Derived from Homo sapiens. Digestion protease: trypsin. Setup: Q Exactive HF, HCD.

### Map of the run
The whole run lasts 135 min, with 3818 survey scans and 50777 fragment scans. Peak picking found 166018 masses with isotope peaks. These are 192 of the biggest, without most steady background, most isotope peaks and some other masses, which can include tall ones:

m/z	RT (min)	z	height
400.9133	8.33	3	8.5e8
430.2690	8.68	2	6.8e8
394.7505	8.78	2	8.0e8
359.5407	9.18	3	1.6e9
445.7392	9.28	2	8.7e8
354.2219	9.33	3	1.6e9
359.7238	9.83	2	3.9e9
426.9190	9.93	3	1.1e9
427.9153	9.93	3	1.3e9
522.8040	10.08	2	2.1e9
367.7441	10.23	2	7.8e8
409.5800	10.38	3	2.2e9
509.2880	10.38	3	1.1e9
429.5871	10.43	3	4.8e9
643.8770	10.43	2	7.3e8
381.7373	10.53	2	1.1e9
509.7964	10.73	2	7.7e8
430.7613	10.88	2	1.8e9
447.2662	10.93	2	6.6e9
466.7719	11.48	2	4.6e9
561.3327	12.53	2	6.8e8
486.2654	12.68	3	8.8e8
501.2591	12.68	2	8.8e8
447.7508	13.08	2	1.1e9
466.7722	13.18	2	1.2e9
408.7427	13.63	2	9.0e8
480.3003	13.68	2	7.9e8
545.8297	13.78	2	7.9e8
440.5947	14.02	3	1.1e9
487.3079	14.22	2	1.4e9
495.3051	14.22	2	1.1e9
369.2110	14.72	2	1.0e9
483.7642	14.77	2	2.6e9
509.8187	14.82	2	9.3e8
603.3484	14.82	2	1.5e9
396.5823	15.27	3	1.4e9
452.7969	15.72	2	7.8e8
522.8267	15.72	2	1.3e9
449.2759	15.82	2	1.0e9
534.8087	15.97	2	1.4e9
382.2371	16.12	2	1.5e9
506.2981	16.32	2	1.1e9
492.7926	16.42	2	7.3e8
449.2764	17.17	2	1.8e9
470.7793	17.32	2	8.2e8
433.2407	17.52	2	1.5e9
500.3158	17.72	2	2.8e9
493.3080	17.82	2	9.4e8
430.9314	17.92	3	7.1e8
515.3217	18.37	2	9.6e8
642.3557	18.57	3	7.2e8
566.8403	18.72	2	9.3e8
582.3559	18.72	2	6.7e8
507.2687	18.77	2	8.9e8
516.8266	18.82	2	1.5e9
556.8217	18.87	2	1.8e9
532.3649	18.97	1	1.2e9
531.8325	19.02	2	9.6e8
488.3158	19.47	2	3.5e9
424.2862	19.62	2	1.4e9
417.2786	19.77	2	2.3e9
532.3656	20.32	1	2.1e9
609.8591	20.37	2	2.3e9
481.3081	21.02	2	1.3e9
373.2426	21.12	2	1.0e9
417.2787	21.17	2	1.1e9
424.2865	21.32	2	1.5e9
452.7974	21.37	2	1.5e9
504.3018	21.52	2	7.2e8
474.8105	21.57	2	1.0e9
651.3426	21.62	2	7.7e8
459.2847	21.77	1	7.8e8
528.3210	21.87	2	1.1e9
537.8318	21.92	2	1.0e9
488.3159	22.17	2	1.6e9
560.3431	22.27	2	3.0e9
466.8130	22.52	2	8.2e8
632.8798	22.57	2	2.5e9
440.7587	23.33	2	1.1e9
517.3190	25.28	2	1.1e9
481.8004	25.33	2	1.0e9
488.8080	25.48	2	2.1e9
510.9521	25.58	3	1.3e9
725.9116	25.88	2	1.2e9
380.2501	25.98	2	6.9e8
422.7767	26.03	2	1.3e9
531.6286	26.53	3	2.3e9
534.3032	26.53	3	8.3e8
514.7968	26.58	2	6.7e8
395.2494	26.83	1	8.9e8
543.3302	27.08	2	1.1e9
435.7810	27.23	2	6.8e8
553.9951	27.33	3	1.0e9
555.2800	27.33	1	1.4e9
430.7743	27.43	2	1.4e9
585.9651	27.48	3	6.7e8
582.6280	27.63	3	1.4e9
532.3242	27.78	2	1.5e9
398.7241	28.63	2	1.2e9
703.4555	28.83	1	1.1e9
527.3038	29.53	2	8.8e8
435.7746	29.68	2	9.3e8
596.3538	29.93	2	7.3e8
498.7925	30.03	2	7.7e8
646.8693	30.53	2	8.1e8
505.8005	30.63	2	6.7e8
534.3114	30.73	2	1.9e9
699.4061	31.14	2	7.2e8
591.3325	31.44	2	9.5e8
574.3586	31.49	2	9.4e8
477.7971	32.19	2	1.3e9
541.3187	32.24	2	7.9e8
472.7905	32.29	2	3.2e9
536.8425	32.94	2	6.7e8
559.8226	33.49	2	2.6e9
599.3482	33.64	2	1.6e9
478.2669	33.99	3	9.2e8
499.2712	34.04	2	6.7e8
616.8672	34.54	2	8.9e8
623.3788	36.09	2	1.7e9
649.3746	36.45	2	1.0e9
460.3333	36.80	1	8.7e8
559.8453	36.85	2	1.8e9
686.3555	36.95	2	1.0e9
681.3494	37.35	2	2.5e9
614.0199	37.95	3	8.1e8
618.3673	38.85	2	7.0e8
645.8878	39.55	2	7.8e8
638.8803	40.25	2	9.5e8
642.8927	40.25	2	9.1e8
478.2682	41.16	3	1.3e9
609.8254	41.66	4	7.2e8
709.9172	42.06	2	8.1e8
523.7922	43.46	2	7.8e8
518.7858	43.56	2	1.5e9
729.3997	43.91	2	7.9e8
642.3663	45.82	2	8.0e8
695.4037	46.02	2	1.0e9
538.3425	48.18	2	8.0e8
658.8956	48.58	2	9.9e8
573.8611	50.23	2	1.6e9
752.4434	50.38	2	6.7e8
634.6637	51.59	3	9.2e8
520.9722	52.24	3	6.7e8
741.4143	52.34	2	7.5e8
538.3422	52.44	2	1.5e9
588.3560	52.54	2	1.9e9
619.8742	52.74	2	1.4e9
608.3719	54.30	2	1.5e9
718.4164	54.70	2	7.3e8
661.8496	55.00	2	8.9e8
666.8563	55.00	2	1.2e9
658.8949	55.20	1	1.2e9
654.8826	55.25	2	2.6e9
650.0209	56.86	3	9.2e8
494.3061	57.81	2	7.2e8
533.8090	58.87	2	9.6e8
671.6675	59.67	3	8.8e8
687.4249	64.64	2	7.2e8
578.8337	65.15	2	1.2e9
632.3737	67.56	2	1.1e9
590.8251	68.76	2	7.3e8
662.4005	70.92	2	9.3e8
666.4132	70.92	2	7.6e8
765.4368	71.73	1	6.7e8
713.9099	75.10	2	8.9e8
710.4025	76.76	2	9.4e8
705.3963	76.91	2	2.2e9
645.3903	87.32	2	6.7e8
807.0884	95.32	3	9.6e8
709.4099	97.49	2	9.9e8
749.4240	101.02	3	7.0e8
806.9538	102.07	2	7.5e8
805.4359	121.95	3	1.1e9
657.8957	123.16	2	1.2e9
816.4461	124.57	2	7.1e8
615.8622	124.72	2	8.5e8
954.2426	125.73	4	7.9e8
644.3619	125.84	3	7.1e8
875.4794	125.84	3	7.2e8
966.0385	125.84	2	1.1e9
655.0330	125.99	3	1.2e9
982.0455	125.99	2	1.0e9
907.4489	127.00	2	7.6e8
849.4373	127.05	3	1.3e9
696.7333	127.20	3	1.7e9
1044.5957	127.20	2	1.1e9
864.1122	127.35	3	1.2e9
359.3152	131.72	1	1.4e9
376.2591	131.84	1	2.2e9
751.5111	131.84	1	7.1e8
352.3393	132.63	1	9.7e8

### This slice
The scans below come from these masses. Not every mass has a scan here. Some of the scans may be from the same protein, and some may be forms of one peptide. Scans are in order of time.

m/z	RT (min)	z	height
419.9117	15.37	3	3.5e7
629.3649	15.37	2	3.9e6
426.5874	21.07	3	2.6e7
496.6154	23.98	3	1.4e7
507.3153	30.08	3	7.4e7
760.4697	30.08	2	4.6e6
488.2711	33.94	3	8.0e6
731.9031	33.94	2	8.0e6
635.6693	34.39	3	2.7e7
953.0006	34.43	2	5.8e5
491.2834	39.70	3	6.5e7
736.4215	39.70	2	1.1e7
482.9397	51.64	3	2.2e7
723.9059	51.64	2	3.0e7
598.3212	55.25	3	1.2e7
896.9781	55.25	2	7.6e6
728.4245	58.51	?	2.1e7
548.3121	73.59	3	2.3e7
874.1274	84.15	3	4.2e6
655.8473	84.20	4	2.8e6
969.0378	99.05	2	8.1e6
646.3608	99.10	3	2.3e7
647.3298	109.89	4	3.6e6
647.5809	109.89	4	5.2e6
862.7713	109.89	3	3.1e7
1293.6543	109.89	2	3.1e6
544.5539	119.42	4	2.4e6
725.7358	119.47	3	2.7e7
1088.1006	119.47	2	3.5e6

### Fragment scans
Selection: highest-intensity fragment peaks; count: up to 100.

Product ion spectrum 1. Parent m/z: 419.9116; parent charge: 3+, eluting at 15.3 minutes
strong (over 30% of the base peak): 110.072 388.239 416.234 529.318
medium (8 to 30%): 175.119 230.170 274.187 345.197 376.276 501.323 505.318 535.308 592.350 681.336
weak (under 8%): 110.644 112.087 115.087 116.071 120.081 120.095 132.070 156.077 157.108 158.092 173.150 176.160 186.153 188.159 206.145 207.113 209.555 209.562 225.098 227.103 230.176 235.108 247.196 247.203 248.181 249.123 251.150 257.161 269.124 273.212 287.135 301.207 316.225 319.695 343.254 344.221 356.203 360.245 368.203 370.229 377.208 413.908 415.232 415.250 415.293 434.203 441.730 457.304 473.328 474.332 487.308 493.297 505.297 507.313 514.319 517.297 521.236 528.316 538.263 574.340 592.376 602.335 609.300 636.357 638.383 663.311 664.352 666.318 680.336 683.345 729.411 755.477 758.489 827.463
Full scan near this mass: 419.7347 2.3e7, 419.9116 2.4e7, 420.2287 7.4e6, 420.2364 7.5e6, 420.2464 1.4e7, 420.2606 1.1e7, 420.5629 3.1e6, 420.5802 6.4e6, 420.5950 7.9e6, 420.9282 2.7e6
Shortlist:
1) [TMT6plex]-DALHSEK[TMT6plex], 99%
Annotation: 110.07 (imm(H)) | 225.10 (int(HS)) | 230.17 (cleaved tag) | 251.15 (int(LH)) | 345.20 (b1) | 356.20 (y4-H2O(2+)) | 368.20 (b5-H2O(2+)) | 376.28 (y1) | 377.21 (b5(2+)) | 388.24 (a2) | 413.91 (p-H2O(3+)) | 416.23 (b2) | 441.73 (b6(2+)) | 487.31 (y2-H2O) | 501.32 (a3) | 505.32 (y2) | 529.32 (b3) | 574.34 (y3-H2O) | 592.35 (y3) | 729.41 (y4)

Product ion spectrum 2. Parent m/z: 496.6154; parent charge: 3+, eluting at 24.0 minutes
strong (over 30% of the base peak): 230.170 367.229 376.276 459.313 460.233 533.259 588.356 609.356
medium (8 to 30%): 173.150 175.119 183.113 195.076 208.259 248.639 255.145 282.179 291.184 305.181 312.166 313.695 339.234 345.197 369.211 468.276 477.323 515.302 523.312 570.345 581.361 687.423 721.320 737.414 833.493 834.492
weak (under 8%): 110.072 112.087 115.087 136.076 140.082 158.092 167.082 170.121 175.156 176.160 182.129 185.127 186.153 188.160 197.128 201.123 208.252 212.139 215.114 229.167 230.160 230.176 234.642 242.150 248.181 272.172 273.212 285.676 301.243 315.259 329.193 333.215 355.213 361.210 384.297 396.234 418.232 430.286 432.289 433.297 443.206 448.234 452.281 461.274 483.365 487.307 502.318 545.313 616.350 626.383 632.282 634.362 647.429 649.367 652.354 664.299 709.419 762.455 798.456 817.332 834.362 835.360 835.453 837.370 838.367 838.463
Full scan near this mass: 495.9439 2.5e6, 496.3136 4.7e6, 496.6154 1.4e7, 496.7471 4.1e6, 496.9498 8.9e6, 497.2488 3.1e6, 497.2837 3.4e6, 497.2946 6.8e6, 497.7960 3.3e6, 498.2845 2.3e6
Shortlist:
1) [TMT6plex]-HELQVEM[Oxidation]K[TMT6plex], 99%
Annotation: 110.07 (imm(H)) | 230.17 (cleaved tag) | 248.64 (b2(2+)) | 305.18 (b3(2+)) | 339.23 (a1) | 367.23 (b1) | 369.21 (b4(2+)) | 376.28 (y1) | 459.31 (y2-CH4SO) | 468.28 (a2) | 523.31 (y2) | 581.36 (a3) | 588.36 (y3-CH4SO) | 609.36 (b3) | 652.35 (y3) | 687.42 (y4-CH4SO) | 709.42 (a4) | 737.41 (b4)

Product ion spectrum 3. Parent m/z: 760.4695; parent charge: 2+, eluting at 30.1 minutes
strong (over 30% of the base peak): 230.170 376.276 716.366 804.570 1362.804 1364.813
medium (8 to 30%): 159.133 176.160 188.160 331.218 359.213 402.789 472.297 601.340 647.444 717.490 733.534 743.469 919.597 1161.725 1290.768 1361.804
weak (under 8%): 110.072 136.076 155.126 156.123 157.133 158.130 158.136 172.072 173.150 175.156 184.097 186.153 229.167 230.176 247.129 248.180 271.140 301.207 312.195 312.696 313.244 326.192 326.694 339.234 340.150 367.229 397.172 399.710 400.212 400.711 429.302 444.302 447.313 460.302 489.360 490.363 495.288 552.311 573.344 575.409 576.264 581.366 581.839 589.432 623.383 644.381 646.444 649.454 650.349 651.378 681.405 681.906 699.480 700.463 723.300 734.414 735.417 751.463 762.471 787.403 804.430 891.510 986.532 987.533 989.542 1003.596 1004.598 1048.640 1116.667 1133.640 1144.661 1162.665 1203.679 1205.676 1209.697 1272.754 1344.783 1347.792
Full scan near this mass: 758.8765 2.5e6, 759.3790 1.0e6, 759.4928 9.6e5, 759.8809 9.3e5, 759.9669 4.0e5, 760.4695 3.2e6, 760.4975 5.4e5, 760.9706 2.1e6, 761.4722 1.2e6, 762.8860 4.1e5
Shortlist:
1) [TMT6plex]-ELEDAK[TMT6plex]K[TMT6plex], 99%
Annotation: 230.17 (cleaved tag) | 331.22 (a1) | 359.21 (b1) | 376.28 (y1) | 444.30 (a2) | 460.30 (y4(2+)) | 472.30 (b2) | 573.34 (a3) | 581.37 (y6(2+)) | 601.34 (b3) | 716.37 (b4) | 733.53 (y2) | 751.46 (p-H2O(2+)) | 787.40 (b5) | 804.57 (y3) | 919.60 (y4) | 1048.64 (y5) | 1116.67 (a6) | 1144.66 (b6) | 1161.73 (y6)

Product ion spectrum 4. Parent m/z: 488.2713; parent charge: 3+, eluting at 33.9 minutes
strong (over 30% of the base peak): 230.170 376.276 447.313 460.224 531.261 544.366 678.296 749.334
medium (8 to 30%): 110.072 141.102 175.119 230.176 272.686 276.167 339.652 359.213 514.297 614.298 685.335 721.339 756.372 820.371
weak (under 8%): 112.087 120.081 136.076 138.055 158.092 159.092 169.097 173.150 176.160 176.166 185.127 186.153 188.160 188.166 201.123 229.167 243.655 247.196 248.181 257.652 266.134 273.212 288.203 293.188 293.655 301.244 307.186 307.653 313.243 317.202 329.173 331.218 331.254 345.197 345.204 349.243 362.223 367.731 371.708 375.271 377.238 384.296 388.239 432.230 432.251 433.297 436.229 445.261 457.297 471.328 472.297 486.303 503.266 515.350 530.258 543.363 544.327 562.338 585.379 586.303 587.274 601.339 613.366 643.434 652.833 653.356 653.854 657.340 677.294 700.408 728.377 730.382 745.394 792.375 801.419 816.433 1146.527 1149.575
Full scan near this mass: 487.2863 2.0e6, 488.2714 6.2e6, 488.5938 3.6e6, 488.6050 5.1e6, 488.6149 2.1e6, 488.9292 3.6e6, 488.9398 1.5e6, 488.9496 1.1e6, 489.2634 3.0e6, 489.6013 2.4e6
Shortlist:
1) [TMT6plex]-DDAM[Oxidation]AAVPAK[TMT6plex], 99%
Annotation: 141.10 (int(PA-CO)) | 169.10 (int(PA)) | 230.17 (cleaved tag) | 272.69 (y3(2+)) | 317.20 (a1) | 345.20 (b1) | 376.28 (y1) | 432.23 (a2) | 447.31 (y2) | 460.22 (b2) | 503.27 (a3) | 531.26 (b3) | 544.37 (y3) | 614.30 (b4-CH4SO) | 643.43 (y4) | 678.30 (b4) | 685.34 (b5-CH4SO) | 721.34 (a5) | 749.33 (b5) | 756.37 (b6-CH4SO) | 792.38 (a6) | 820.37 (b6)

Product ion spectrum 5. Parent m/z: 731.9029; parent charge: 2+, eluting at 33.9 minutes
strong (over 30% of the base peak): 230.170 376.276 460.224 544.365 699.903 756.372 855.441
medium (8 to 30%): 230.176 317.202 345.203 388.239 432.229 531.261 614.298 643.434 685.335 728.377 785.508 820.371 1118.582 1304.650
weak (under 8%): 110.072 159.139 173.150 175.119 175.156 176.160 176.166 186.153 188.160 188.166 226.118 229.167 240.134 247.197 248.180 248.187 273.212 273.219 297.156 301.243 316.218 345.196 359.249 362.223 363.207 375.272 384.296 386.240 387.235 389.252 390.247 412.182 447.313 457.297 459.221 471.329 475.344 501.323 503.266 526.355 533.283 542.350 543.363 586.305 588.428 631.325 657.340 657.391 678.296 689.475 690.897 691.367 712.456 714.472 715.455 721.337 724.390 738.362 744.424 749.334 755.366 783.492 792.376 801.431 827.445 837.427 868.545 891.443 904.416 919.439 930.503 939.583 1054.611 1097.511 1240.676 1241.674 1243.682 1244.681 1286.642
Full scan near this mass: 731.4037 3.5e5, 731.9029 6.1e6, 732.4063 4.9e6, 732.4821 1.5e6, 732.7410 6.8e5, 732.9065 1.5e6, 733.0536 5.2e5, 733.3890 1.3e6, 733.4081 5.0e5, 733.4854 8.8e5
Same neutral mass as scan 4, at another charge and at about the same time. Recurring here: scan 4's b3, b4, b5, b6, y1, y2, y3 and y4.
Shortlist:
1) [TMT6plex]-DDAM[Oxidation]AAVPAK[TMT6plex], 99%
Annotation: 230.17 (cleaved tag) | 317.20 (a1) | 345.20 (b1) | 359.25 (y1-NH3) | 376.28 (y1) | 432.23 (a2) | 447.31 (y2) | 460.22 (b2) | 503.27 (a3) | 526.36 (y3-H2O) | 531.26 (b3) | 544.37 (y3) | 614.30 (b4-CH4SO) | 643.43 (y4) | 678.30 (b4) | 685.34 (b5-CH4SO) | 699.90 (p-CH4SO(2+)) | 714.47 (y5) | 721.34 (a5) | 749.33 (b5) | 756.37 (b6-CH4SO) | 785.51 (y6) | 792.38 (a6) | 820.37 (b6) | 855.44 (b7-CH4SO) | 868.55 (y7-CH4SO) | 891.44 (a7) | 919.44 (b7) | 939.58 (y8-CH4SO) | 1054.61 (y9-CH4SO)

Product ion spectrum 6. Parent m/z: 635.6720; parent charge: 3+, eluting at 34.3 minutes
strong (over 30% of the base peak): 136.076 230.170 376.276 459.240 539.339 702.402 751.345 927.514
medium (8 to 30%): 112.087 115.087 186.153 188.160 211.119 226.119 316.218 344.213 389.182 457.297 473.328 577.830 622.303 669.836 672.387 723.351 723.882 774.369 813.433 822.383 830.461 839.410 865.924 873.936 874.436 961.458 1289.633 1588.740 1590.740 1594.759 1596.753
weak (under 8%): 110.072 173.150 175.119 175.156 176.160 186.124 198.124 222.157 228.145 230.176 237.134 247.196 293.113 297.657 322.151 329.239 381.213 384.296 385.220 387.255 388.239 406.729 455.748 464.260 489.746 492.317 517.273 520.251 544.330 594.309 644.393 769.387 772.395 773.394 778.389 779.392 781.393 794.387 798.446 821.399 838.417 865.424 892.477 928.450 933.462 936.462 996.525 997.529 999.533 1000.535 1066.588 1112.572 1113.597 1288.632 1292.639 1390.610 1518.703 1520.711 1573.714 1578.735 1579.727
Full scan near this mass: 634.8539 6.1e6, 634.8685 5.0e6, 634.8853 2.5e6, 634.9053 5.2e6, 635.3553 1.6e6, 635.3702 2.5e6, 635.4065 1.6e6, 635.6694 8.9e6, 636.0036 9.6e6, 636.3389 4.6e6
Shortlist:
1) [TMT6plex]-NDYEARPQYYK[TMT6plex], 99%
Annotation: 112.09 (imm(R-NH3)) | 136.08 (imm(Y)) | 198.12 (int(PQ-CO)) | 226.12 (int(PQ)) | 228.15 (int(AR)) | 230.17 (cleaved tag) | 293.11 (int(YE)) | 316.22 (a1) | 344.21 (b1) | 376.28 (y1) | 389.18 (int(PQY)) | 455.75 (y5-NH3(2+)) | 459.24 (b2) | 464.26 (y5(2+)) | 489.75 (b6(2+)) | 520.25 (int(YEAR)) | 539.34 (y2) | 577.83 (y7(2+)) | 594.31 (a3) | 622.30 (b3) | 702.40 (y3) | 723.35 (a4) | 723.88 (y9(2+)) | 751.35 (b4) | 772.40 (y10-H2O(2+)) | 781.39 (y10(2+)) | 794.39 (a5) | 813.43 (y4-NH3) | 822.38 (b5) | 830.46 (y4) | 927.51 (y5) | 961.46 (b6-NH3) | 1066.59 (y6-NH3)

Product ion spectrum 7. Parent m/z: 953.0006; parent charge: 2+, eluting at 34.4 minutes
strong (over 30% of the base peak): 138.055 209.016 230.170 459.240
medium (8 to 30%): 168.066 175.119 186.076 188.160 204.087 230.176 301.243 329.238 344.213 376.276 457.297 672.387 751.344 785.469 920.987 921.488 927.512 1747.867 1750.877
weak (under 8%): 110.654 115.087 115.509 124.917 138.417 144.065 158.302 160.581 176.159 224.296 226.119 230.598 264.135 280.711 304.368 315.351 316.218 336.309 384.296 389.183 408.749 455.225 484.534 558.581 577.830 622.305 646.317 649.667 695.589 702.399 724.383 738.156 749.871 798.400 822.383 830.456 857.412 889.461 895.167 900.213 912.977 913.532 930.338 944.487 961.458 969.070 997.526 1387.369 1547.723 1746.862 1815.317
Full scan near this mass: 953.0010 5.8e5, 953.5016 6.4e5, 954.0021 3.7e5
The same neutral mass as scan 6, in a different charge state and at about the same time. The peaks in common include that scan's b3, b4, b5, y1, y3, y4, y5 and y7(2+).
Shortlist:
1) [TMT6plex]-NDYEARPQYYK[TMT6plex], 99%
Annotation: 230.17 (cleaved tag) | 316.22 (a1) | 344.21 (b1) | 376.28 (y1) | 389.18 (int(PQY)) | 459.24 (b2) | 577.83 (y7(2+)) | 622.31 (b3) | 702.40 (y3) | 751.34 (b4) | 822.38 (b5) | 830.46 (y4) | 927.51 (y5) | 944.49 (p-NH3(2+)) | 961.46 (b6-NH3)

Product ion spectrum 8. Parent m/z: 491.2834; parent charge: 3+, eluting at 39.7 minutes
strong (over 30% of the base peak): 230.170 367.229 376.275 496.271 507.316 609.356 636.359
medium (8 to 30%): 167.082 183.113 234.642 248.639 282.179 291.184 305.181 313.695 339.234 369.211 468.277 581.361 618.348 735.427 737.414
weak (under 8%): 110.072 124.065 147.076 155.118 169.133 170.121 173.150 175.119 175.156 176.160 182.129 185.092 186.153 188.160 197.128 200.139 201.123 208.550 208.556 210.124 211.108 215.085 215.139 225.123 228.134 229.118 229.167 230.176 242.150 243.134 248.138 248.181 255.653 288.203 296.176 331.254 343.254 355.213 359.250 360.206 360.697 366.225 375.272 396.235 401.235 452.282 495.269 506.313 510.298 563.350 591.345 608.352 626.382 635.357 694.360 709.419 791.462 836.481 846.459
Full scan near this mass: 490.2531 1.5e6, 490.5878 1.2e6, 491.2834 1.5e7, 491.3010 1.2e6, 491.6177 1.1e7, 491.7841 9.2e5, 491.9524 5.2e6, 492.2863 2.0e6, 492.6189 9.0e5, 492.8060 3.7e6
Compared with scan 2, the neutral mass is about 16.00 Da lighter. Shared peaks include scan 2's b1, b2(2+), b3, b3(2+), b4, b4(2+) and y1. Moved by the same mass: that scan's y2 to 507.32, y3 to 636.36.
Shortlist:
1) [TMT6plex]-HELQVEMK[TMT6plex], 99%
Annotation: 110.07 (imm(H)) | 200.14 (int(QV-CO)) | 201.12 (int(VE-CO)) | 211.11 (int(VE-H2O)) | 215.14 (int(EL-CO)) | 225.12 (int(EL-H2O)) | 228.13 (int(QV)) | 229.12 (int(VE)) | 230.17 (cleaved tag) | 242.15 (int(LQ)) | 243.13 (int(EL)) | 248.64 (b2(2+)) | 296.18 (b3-H2O(2+)) | 305.18 (b3(2+)) | 339.23 (a1) | 359.25 (y1-NH3) | 360.21 (b4-H2O(2+)) | 360.70 (b4-NH3(2+)) | 367.23 (b1) | 369.21 (b4(2+)) | 376.28 (y1) | 468.28 (a2) | 496.27 (b2) | 507.32 (y2) | 581.36 (a3) | 591.35 (b3-H2O) | 609.36 (b3) | 618.35 (y3-H2O) | 636.36 (y3) | 709.42 (a4) | 735.43 (y4) | 737.41 (b4) | 836.48 (b5) | 846.46 (y5-NH3)

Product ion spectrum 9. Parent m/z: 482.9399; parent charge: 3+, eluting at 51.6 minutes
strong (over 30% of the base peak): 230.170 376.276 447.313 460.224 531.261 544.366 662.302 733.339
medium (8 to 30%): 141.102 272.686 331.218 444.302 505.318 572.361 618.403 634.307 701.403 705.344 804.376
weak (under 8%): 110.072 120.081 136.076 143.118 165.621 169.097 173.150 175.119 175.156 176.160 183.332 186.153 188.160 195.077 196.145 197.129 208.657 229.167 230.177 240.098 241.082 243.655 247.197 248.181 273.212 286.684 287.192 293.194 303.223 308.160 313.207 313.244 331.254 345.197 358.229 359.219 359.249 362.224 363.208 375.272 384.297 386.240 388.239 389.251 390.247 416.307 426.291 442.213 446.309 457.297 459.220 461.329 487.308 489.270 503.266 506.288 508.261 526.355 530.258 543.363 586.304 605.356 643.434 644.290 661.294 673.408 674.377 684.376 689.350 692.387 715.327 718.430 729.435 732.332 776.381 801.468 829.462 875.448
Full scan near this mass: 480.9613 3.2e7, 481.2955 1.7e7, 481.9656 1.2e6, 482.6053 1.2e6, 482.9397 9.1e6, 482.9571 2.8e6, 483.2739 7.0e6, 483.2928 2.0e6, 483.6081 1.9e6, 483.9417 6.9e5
Relative to scan 5, the neutral mass is about 15.99 Da lighter. The peaks in common include that scan's b1, b2, b3, y1, y2, y3 and y4. Moved by the same mass: scan 5's b4 to 662.30, b5 to 733.34, b6 to 804.38.
Shortlist:
1) [TMT6plex]-DDAMAAVPAK[TMT6plex], 99%
Annotation: 141.10 (int(PA-CO)) | 169.10 (int(PA)) | 197.13 (int(VP)) | 230.17 (cleaved tag) | 272.69 (y3(2+)) | 345.20 (b1) | 359.25 (y1-NH3) | 376.28 (y1) | 442.21 (b2-H2O) | 447.31 (y2) | 460.22 (b2) | 503.27 (a3) | 526.36 (y3-H2O) | 531.26 (b3) | 544.37 (y3) | 634.31 (a4) | 643.43 (y4) | 644.29 (b4-H2O) | 662.30 (b4) | 705.34 (a5) | 715.33 (b5-H2O) | 733.34 (b5) | 776.38 (a6) | 804.38 (b6)

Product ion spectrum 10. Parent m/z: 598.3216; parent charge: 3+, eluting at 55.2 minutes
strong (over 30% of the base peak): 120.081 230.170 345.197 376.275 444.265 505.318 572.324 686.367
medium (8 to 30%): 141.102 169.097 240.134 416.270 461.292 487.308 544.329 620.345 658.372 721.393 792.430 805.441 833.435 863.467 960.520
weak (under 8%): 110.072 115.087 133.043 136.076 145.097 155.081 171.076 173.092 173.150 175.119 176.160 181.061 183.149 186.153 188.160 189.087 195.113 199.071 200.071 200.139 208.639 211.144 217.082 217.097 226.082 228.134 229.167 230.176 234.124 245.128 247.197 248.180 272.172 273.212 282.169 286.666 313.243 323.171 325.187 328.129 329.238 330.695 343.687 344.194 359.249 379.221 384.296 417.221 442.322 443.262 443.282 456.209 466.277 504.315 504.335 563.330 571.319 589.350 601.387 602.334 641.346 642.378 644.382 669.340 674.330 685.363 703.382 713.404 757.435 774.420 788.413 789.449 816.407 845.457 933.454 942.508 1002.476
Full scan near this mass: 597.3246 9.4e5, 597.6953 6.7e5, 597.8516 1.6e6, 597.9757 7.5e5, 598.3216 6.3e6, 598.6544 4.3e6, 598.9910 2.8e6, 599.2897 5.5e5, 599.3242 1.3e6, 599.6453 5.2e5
Shortlist:
1) [TMT6plex]-DVQNFPAATDEK[TMT6plex], 99%
Annotation: 120.08 (imm(F)) | 141.10 (int(PA-CO)) | 145.10 (int(AT-CO)) | 155.08 (int(AT-H2O)) | 169.10 (int(PA)) | 173.09 (int(AT)) | 189.09 (int(TD-CO)) | 199.07 (int(TD-H2O)) | 200.14 (int(VQ-CO)) | 217.08 (int(TD)) | 228.13 (int(VQ)) | 230.17 (cleaved tag) | 240.13 (int(PAA)) | 245.13 (int(FP)) | 345.20 (b1) | 359.25 (y1-NH3) | 376.28 (y1) | 416.27 (a2) | 444.27 (b2) | 456.21 (int(PAATD)) | 487.31 (y2-H2O) | 505.32 (y2) | 544.33 (a3) | 572.32 (b3) | 602.33 (y3-H2O) | 620.35 (y3) | 658.37 (a4) | 669.34 (b4-NH3) | 686.37 (b4) | 703.38 (y4-H2O) | 721.39 (y4) | 774.42 (y5-H2O) | 792.43 (y5) | 805.44 (a5) | 816.41 (b5-NH3) | 833.44 (b5) | 845.46 (y6-H2O) | 863.47 (y6) | 942.51 (y7-H2O) | 960.52 (y7)

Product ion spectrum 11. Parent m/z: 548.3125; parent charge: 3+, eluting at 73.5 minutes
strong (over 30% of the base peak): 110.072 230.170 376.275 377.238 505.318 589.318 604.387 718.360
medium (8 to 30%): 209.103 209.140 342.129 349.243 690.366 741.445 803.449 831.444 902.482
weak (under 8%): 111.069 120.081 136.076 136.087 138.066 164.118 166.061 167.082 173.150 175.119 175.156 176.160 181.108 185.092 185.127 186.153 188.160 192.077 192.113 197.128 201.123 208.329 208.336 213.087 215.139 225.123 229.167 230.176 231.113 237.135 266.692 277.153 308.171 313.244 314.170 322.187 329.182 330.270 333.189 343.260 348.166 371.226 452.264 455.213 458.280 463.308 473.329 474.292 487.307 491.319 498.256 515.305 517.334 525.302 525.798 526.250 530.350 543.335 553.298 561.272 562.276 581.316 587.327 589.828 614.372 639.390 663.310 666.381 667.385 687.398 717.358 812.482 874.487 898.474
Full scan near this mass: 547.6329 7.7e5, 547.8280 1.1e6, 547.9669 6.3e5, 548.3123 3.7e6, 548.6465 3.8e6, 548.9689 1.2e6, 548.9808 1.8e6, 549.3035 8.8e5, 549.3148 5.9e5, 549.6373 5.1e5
Shortlist:
1) [TMT6plex]-FPDELAHVEK[TMT6plex], 99%
Annotation: 110.07 (imm(H)) | 120.08 (imm(F)) | 181.11 (int(AH-CO)) | 185.09 (int(PD-CO)) | 185.13 (int(LA)) | 209.10 (int(AH)) | 209.14 (int(HV-CO)) | 213.09 (int(PD)) | 230.17 (cleaved tag) | 237.14 (int(HV)) | 308.17 (int(AHV)) | 314.17 (int(ELA)) | 322.19 (int(LAH)) | 342.13 (int(PDE)) | 349.24 (a1) | 371.23 (y4(2+)) | 376.28 (y1) | 377.24 (b1) | 455.21 (int(PDEL)) | 474.29 (b2) | 487.31 (y2-H2O) | 505.32 (y2) | 526.25 (int(PDELA)) | 589.32 (b3) | 604.39 (y3) | 663.31 (int(PDELAH)) | 690.37 (a4) | 718.36 (b4) | 741.45 (y4) | 803.45 (a5) | 812.48 (y5) | 831.44 (b5) | 874.49 (a6) | 902.48 (b6)

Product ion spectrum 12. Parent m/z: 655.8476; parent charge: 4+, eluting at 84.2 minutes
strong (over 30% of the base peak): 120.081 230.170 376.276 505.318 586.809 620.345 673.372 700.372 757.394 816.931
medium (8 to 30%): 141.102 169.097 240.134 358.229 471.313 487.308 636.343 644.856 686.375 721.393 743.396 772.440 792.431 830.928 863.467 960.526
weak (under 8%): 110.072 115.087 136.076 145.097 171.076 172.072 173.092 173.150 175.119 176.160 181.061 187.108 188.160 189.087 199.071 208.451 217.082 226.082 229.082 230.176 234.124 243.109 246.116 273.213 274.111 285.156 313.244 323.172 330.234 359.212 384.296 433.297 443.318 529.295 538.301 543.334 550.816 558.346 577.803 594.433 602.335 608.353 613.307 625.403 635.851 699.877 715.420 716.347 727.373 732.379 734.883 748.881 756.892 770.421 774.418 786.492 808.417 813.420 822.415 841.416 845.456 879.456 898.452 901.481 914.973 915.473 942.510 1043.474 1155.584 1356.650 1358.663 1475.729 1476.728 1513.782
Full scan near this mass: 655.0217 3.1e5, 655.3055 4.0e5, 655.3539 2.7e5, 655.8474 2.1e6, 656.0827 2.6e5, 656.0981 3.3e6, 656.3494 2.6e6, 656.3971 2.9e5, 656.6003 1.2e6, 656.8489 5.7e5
Against scan 10, this peptide measures about 827.42 Da heavier. The peaks in common include scan 10's y1, y2, y3, y4, y5, y6 and y7. Moved by the same mass: that scan's b4 to 1513.78 (b11 here).
Shortlist:
1) [TMT6plex]-QISDVERDVQNFPAATDEK[TMT6plex], 99%
Annotation: 120.08 (imm(F)) | 141.10 (int(PA-CO)) | 145.10 (int(AT-CO)) | 169.10 (int(PA)) | 173.09 (int(AT)) | 189.09 (int(TD-CO)) | 199.07 (int(TD-H2O)) | 217.08 (int(TD)) | 230.17 (cleaved tag) | 240.13 (int(PAA)) | 243.11 (int(QN)) | 330.23 (a1) | 358.23 (b1) | 376.28 (y1) | 443.32 (a2) | 471.31 (b2) | 487.31 (y2-H2O) | 505.32 (y2) | 529.30 (b7(2+)) | 558.35 (b3) | 577.80 (b8-H2O(2+)) | 586.81 (b8(2+)) | 602.34 (y3-H2O) | 620.35 (y3) | 636.34 (b9(2+)) | 673.37 (b4) | 700.37 (b10(2+)) | 721.39 (y4) | 748.88 (b11-NH3(2+)) | 757.39 (b11(2+)) | 772.44 (b5) | 774.42 (y5-H2O) | 792.43 (y5) | 822.42 (b12-NH3(2+)) | 830.93 (b12(2+)) | 845.46 (y6-H2O) | 863.47 (y6) | 879.46 (b13(2+)) | 901.48 (b6) | 914.97 (b14(2+)) | 915.47 (b14(2+) iso1) | 942.51 (y7-H2O) | 960.53 (y7) | 1155.58 (b8-NH3) | 1513.78 (b11)

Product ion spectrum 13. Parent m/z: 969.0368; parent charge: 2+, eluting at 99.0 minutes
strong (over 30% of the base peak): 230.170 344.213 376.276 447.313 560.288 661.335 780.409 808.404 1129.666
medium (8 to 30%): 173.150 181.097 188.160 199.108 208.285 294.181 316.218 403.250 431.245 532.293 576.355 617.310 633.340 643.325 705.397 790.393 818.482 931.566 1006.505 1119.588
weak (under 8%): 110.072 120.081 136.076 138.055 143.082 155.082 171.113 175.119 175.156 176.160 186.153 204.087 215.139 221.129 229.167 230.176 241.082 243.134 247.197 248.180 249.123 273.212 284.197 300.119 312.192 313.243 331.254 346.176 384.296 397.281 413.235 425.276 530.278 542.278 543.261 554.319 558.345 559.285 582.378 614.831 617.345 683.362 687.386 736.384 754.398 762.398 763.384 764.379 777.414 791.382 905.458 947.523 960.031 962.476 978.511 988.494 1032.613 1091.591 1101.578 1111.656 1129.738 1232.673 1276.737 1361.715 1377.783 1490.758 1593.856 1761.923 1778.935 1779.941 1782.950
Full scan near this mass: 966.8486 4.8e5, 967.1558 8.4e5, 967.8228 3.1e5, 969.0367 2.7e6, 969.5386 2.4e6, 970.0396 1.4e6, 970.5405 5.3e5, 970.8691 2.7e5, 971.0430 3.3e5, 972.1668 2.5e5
Shortlist:
1) [TMT6plex]-NSETFPTILEEAK[TMT6plex], 99%
Annotation: 120.08 (imm(F)) | 171.11 (int(PT-CO)) | 181.10 (int(PT-H2O)) | 199.11 (int(PT)) | 215.14 (int(TI)) | 221.13 (int(TF-CO)) | 230.17 (cleaved tag) | 243.13 (int(LE)) | 249.12 (int(TF)) | 294.18 (int(PTI-H2O)) | 312.19 (int(PTI)) | 316.22 (a1) | 344.21 (b1) | 346.18 (int(TFP)) | 376.28 (y1) | 403.25 (a2) | 413.24 (b2-H2O) | 425.28 (int(PTIL)) | 431.25 (b2) | 447.31 (y2) | 532.29 (a3) | 542.28 (b3-H2O) | 543.26 (b3-NH3) | 554.32 (int(PTILE)) | 558.35 (y3-H2O) | 560.29 (b3) | 576.36 (y3) | 633.34 (a4) | 643.33 (b4-H2O) | 661.34 (b4) | 683.36 (int(PTILEE)) | 687.39 (y4-H2O) | 705.40 (y4) | 780.41 (a5) | 790.39 (b5-H2O) | 791.38 (b5-NH3) | 808.40 (b5) | 818.48 (y5) | 905.46 (b6) | 931.57 (y6) | 960.03 (p-H2O(2+)) | 978.51 (a7) | 988.49 (b7-H2O) | 1006.51 (b7) | 1032.61 (y7) | 1091.59 (a8) | 1101.58 (b8-H2O) | 1111.66 (y8-H2O) | 1119.59 (b8) | 1129.67 (y8) | 1232.67 (b9) | 1276.74 (y9) | 1361.72 (b10) | 1377.78 (y10) | 1490.76 (b11) | 1593.86 (y12)

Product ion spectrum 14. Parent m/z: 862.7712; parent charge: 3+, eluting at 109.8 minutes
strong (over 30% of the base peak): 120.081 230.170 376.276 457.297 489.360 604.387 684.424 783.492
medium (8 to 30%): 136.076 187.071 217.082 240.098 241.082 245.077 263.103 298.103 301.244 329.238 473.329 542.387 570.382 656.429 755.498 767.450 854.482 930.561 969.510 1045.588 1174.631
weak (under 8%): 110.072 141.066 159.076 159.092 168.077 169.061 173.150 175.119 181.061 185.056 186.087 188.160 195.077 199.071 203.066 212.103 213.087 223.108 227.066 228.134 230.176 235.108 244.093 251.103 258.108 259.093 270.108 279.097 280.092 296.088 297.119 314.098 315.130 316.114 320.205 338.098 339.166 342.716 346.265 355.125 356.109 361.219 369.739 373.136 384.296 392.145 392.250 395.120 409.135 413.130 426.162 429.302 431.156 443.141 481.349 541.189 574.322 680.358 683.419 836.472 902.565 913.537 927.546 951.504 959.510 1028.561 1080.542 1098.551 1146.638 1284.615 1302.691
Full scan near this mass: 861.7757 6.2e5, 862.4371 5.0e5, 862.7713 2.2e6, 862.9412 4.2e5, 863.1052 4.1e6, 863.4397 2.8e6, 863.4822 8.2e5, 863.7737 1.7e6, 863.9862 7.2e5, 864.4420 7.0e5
Shortlist:
1) [TMT6plex]-VQLNVFDEQGEEDSYDLK[TMT6plex], 99%
Annotation: 120.08 (imm(F)) | 136.08 (imm(Y)) | 159.08 (int(GE-CO)) | 169.06 (int(GE-H2O)) | 185.06 (int(DS-H2O)) | 186.09 (int(QG)) | 187.07 (int(GE)) | 203.07 (int(DS)) | 217.08 (int(DE-CO)) | 223.11 (int(SY-CO)) | 227.07 (int(DE-H2O)) | 228.13 (int(LN)) | 230.17 (cleaved tag) | 235.11 (int(FD-CO)) | 240.10 (int(EQ-H2O)) | 241.08 (int(EE-H2O)) | 245.08 (int(DE)) | 251.10 (int(SY)) | 258.11 (int(EQ)) | 259.09 (int(EE)) | 263.10 (int(FD)) | 279.10 (int(YD)) | 297.12 (int(EQG-H2O)) | 298.10 (int(GEE-H2O)) | 301.24 (a1) | 315.13 (int(EQG)) | 316.11 (int(GEE)) | 329.24 (b1) | 355.13 (int(DEQ-H2O)) | 373.14 (int(DEQ)) | 376.28 (y1) | 392.15 (int(FDE)) | 429.30 (a2) | 457.30 (b2) | 489.36 (y2) | 542.39 (a3) | 570.38 (b3) | 604.39 (y3) | 656.43 (a4) | 684.42 (b4) | 755.50 (a5) | 767.45 (y4) | 783.49 (b5) | 836.47 (y5-H2O) | 854.48 (y5) | 902.57 (a6) | 913.54 (b6-NH3) | 930.56 (b6) | 951.50 (y6-H2O) | 969.51 (y6) | 1028.56 (b7-NH3) | 1045.59 (b7) | 1080.54 (y7-H2O) | 1098.55 (y7) | 1146.64 (a8) | 1174.63 (b8) | 1284.62 (y9) | 1302.69 (b9)

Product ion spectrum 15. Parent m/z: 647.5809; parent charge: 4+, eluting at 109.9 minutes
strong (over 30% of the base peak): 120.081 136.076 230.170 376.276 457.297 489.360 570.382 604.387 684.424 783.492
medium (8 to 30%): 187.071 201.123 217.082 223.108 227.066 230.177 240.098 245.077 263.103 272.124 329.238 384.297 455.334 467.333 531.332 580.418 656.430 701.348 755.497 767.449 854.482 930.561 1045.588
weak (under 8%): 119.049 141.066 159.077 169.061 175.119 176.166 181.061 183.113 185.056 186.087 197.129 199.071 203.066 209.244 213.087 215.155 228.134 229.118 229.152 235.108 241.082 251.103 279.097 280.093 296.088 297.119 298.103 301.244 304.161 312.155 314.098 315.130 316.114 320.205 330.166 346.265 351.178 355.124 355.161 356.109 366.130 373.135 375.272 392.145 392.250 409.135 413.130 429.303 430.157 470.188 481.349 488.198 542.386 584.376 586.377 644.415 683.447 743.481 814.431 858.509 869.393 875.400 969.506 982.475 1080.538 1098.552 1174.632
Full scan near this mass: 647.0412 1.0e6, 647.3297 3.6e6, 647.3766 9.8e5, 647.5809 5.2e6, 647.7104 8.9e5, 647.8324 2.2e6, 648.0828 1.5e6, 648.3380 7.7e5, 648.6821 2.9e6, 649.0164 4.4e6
Shortlist:
1) [TMT6plex]-VQLNVFDEQGEEDSYDLK[TMT6plex] via the M+1 peak, 99%
Annotation: 120.08 (imm(F)) | 136.08 (imm(Y)) | 159.08 (int(GE-CO)) | 169.06 (int(GE-H2O)) | 185.06 (int(DS-H2O)) | 186.09 (int(QG)) | 187.07 (int(GE)) | 201.12 (int(DL-CO)) | 203.07 (int(DS)) | 217.08 (int(DE-CO)) | 223.11 (int(SY-CO)) | 227.07 (int(DE-H2O)) | 228.13 (int(LN)) | 229.12 (int(DL)) | 230.17 (cleaved tag) | 235.11 (int(FD-CO)) | 245.08 (int(DE)) | 251.10 (int(SY)) | 263.10 (int(FD)) | 279.10 (int(YD)) | 297.12 (int(EQG-H2O)) | 298.10 (int(GEE-H2O)) | 301.24 (a1) | 315.13 (int(EQG)) | 316.11 (int(GEE)) | 329.24 (b1) | 355.12 (int(DEQ-H2O)) | 366.13 (int(DSY)) | 373.14 (int(DEQ)) | 376.28 (y1) | 392.15 (int(FDE)) | 429.30 (a2) | 430.16 (int(DEQG)) | 457.30 (b2) | 489.36 (y2) | 542.39 (a3) | 570.38 (b3) | 586.38 (y3-H2O) | 604.39 (y3) | 656.43 (a4) | 684.42 (b4) | 755.50 (a5) | 767.45 (y4) | 783.49 (b5) | 854.48 (y5) | 930.56 (b6) | 969.51 (y6) | 1045.59 (b7) | 1080.54 (y7-H2O) | 1098.55 (y7) | 1174.63 (b8)

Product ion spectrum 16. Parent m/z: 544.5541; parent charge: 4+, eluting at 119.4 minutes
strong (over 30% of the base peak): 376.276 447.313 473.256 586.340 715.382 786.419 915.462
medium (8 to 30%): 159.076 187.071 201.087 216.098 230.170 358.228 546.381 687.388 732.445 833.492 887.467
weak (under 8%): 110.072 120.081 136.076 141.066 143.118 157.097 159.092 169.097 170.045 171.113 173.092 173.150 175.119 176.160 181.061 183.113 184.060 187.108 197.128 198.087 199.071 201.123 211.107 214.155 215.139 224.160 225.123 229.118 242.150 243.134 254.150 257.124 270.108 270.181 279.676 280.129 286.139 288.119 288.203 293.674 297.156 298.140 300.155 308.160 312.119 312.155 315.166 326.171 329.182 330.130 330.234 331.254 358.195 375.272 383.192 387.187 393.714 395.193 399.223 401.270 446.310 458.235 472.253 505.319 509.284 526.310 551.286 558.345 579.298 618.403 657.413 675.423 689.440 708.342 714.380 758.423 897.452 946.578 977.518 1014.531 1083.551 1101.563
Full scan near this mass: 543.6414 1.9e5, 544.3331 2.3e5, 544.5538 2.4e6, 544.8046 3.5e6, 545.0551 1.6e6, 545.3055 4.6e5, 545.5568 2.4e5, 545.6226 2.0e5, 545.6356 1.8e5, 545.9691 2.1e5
Shortlist:
1) [TMT6plex]-QDLEAEVSQLTGEVAK[TMT6plex], 99%
Annotation: 141.07 (int(TG-H2O)) | 143.12 (int(VA-CO)) | 159.08 (int(TG)) | 169.10 (int(VS-H2O)) | 171.11 (int(VA)) | 173.09 (int(EA-CO)) | 187.07 (int(GE)) | 187.11 (int(VS)) | 197.13 (int(LT-H2O)) | 198.09 (int(SQ-H2O)) | 201.09 (int(EA)) | 201.12 (int(DL-CO)) | 214.16 (int(QL-CO)) | 215.14 (int(LT)) | 216.10 (int(SQ)) | 224.16 (y2(2+)) | 225.12 (int(LE-H2O)) | 229.12 (int(DL)) | 230.17 (cleaved tag) | 242.15 (int(QL)) | 243.13 (int(LE)) | 270.11 (int(TGE-H2O)) | 286.14 (int(GEV)) | 288.12 (int(TGE)) | 297.16 (int(VSQ-H2O)) | 300.16 (int(AEV)) | 312.12 (int(EAE-H2O)) | 315.17 (int(VSQ)) | 329.18 (int(SQL)) | 330.13 (int(EAE)) | 330.23 (a1) | 358.23 (b1) | 376.28 (y1) | 387.19 (int(AEVS)) | 447.31 (y2) | 473.26 (b2) | 546.38 (y3) | 558.35 (a3) | 586.34 (b3) | 657.41 (y4-H2O) | 675.42 (y4) | 687.39 (a4) | 715.38 (b4) | 732.45 (y5) | 758.42 (a5) | 786.42 (b5) | 833.49 (y6) | 887.47 (a6) | 897.45 (b6-H2O) | 915.46 (b6) | 946.58 (y7) | 1014.53 (b7) | 1083.55 (b8-H2O) | 1101.56 (b8)

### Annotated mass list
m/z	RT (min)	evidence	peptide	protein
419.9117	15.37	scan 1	[TMT6plex]-DALHSEK[TMT6plex]	DIAPH1
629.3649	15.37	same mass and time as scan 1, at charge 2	[TMT6plex]-DALHSEK[TMT6plex]	DIAPH1
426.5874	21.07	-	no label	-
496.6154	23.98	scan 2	[TMT6plex]-HELQVEM[Oxidation]K[TMT6plex]	DIAPH1
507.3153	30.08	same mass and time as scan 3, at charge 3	[TMT6plex]-ELEDAK[TMT6plex]K[TMT6plex]	DIAPH1 (or a close relative)
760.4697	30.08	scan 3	[TMT6plex]-ELEDAK[TMT6plex]K[TMT6plex]	DIAPH1 (or a close relative)
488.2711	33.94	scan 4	[TMT6plex]-DDAM[Oxidation]AAVPAK[TMT6plex]	DIAPH1
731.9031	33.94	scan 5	[TMT6plex]-DDAM[Oxidation]AAVPAK[TMT6plex]	DIAPH1
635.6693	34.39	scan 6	[TMT6plex]-NDYEARPQYYK[TMT6plex]	DIAPH1
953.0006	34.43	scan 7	[TMT6plex]-NDYEARPQYYK[TMT6plex]	DIAPH1
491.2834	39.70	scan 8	[TMT6plex]-HELQVEMK[TMT6plex]	DIAPH1
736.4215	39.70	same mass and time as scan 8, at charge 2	[TMT6plex]-HELQVEMK[TMT6plex]	DIAPH1
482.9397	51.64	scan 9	[TMT6plex]-DDAMAAVPAK[TMT6plex]	DIAPH1
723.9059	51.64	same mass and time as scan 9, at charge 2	[TMT6plex]-DDAMAAVPAK[TMT6plex]	DIAPH1
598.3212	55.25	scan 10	[TMT6plex]-DVQNFPAATDEK[TMT6plex]	DIAPH1
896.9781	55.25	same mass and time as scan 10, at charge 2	[TMT6plex]-DVQNFPAATDEK[TMT6plex]	DIAPH1
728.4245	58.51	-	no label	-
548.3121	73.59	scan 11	[TMT6plex]-FPDELAHVEK[TMT6plex]	DIAPH1
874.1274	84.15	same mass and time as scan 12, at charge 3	[TMT6plex]-QISDVERDVQNFPAATDEK[TMT6plex]	DIAPH1
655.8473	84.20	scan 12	[TMT6plex]-QISDVERDVQNFPAATDEK[TMT6plex]	DIAPH1
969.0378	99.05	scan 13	[TMT6plex]-NSETFPTILEEAK[TMT6plex]	DIAPH1
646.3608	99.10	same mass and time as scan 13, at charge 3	[TMT6plex]-NSETFPTILEEAK[TMT6plex]	DIAPH1
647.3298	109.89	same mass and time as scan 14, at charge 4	[TMT6plex]-VQLNVFDEQGEEDSYDLK[TMT6plex]	DIAPH1
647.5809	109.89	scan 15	[TMT6plex]-VQLNVFDEQGEEDSYDLK[TMT6plex] via the M+1 peak	DIAPH1
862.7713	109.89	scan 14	[TMT6plex]-VQLNVFDEQGEEDSYDLK[TMT6plex]	DIAPH1
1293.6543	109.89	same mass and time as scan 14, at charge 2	[TMT6plex]-VQLNVFDEQGEEDSYDLK[TMT6plex]	DIAPH1
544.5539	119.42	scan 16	[TMT6plex]-QDLEAEVSQLTGEVAK[TMT6plex]	DIAPH1
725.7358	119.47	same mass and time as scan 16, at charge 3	[TMT6plex]-QDLEAEVSQLTGEVAK[TMT6plex]	DIAPH1
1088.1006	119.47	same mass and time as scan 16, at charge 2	[TMT6plex]-QDLEAEVSQLTGEVAK[TMT6plex]	DIAPH1

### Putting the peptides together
- Scans 1, 2, 3, 4, 5, 6, 7, 8, 9, 10, 11, 12, 13, 14, 15 and 16: 11 peptides of Protein diaphanous homolog 1 (DIAPH1, O60610). These scans cover residues 360-377, 422-432, 496-503, 521-527, 535-550, 554-560, 1037-1046, 1065-1083, 1240-1249 and 1253-1265 of its 1272 residues. 1 of the peptides could also come from a close relative.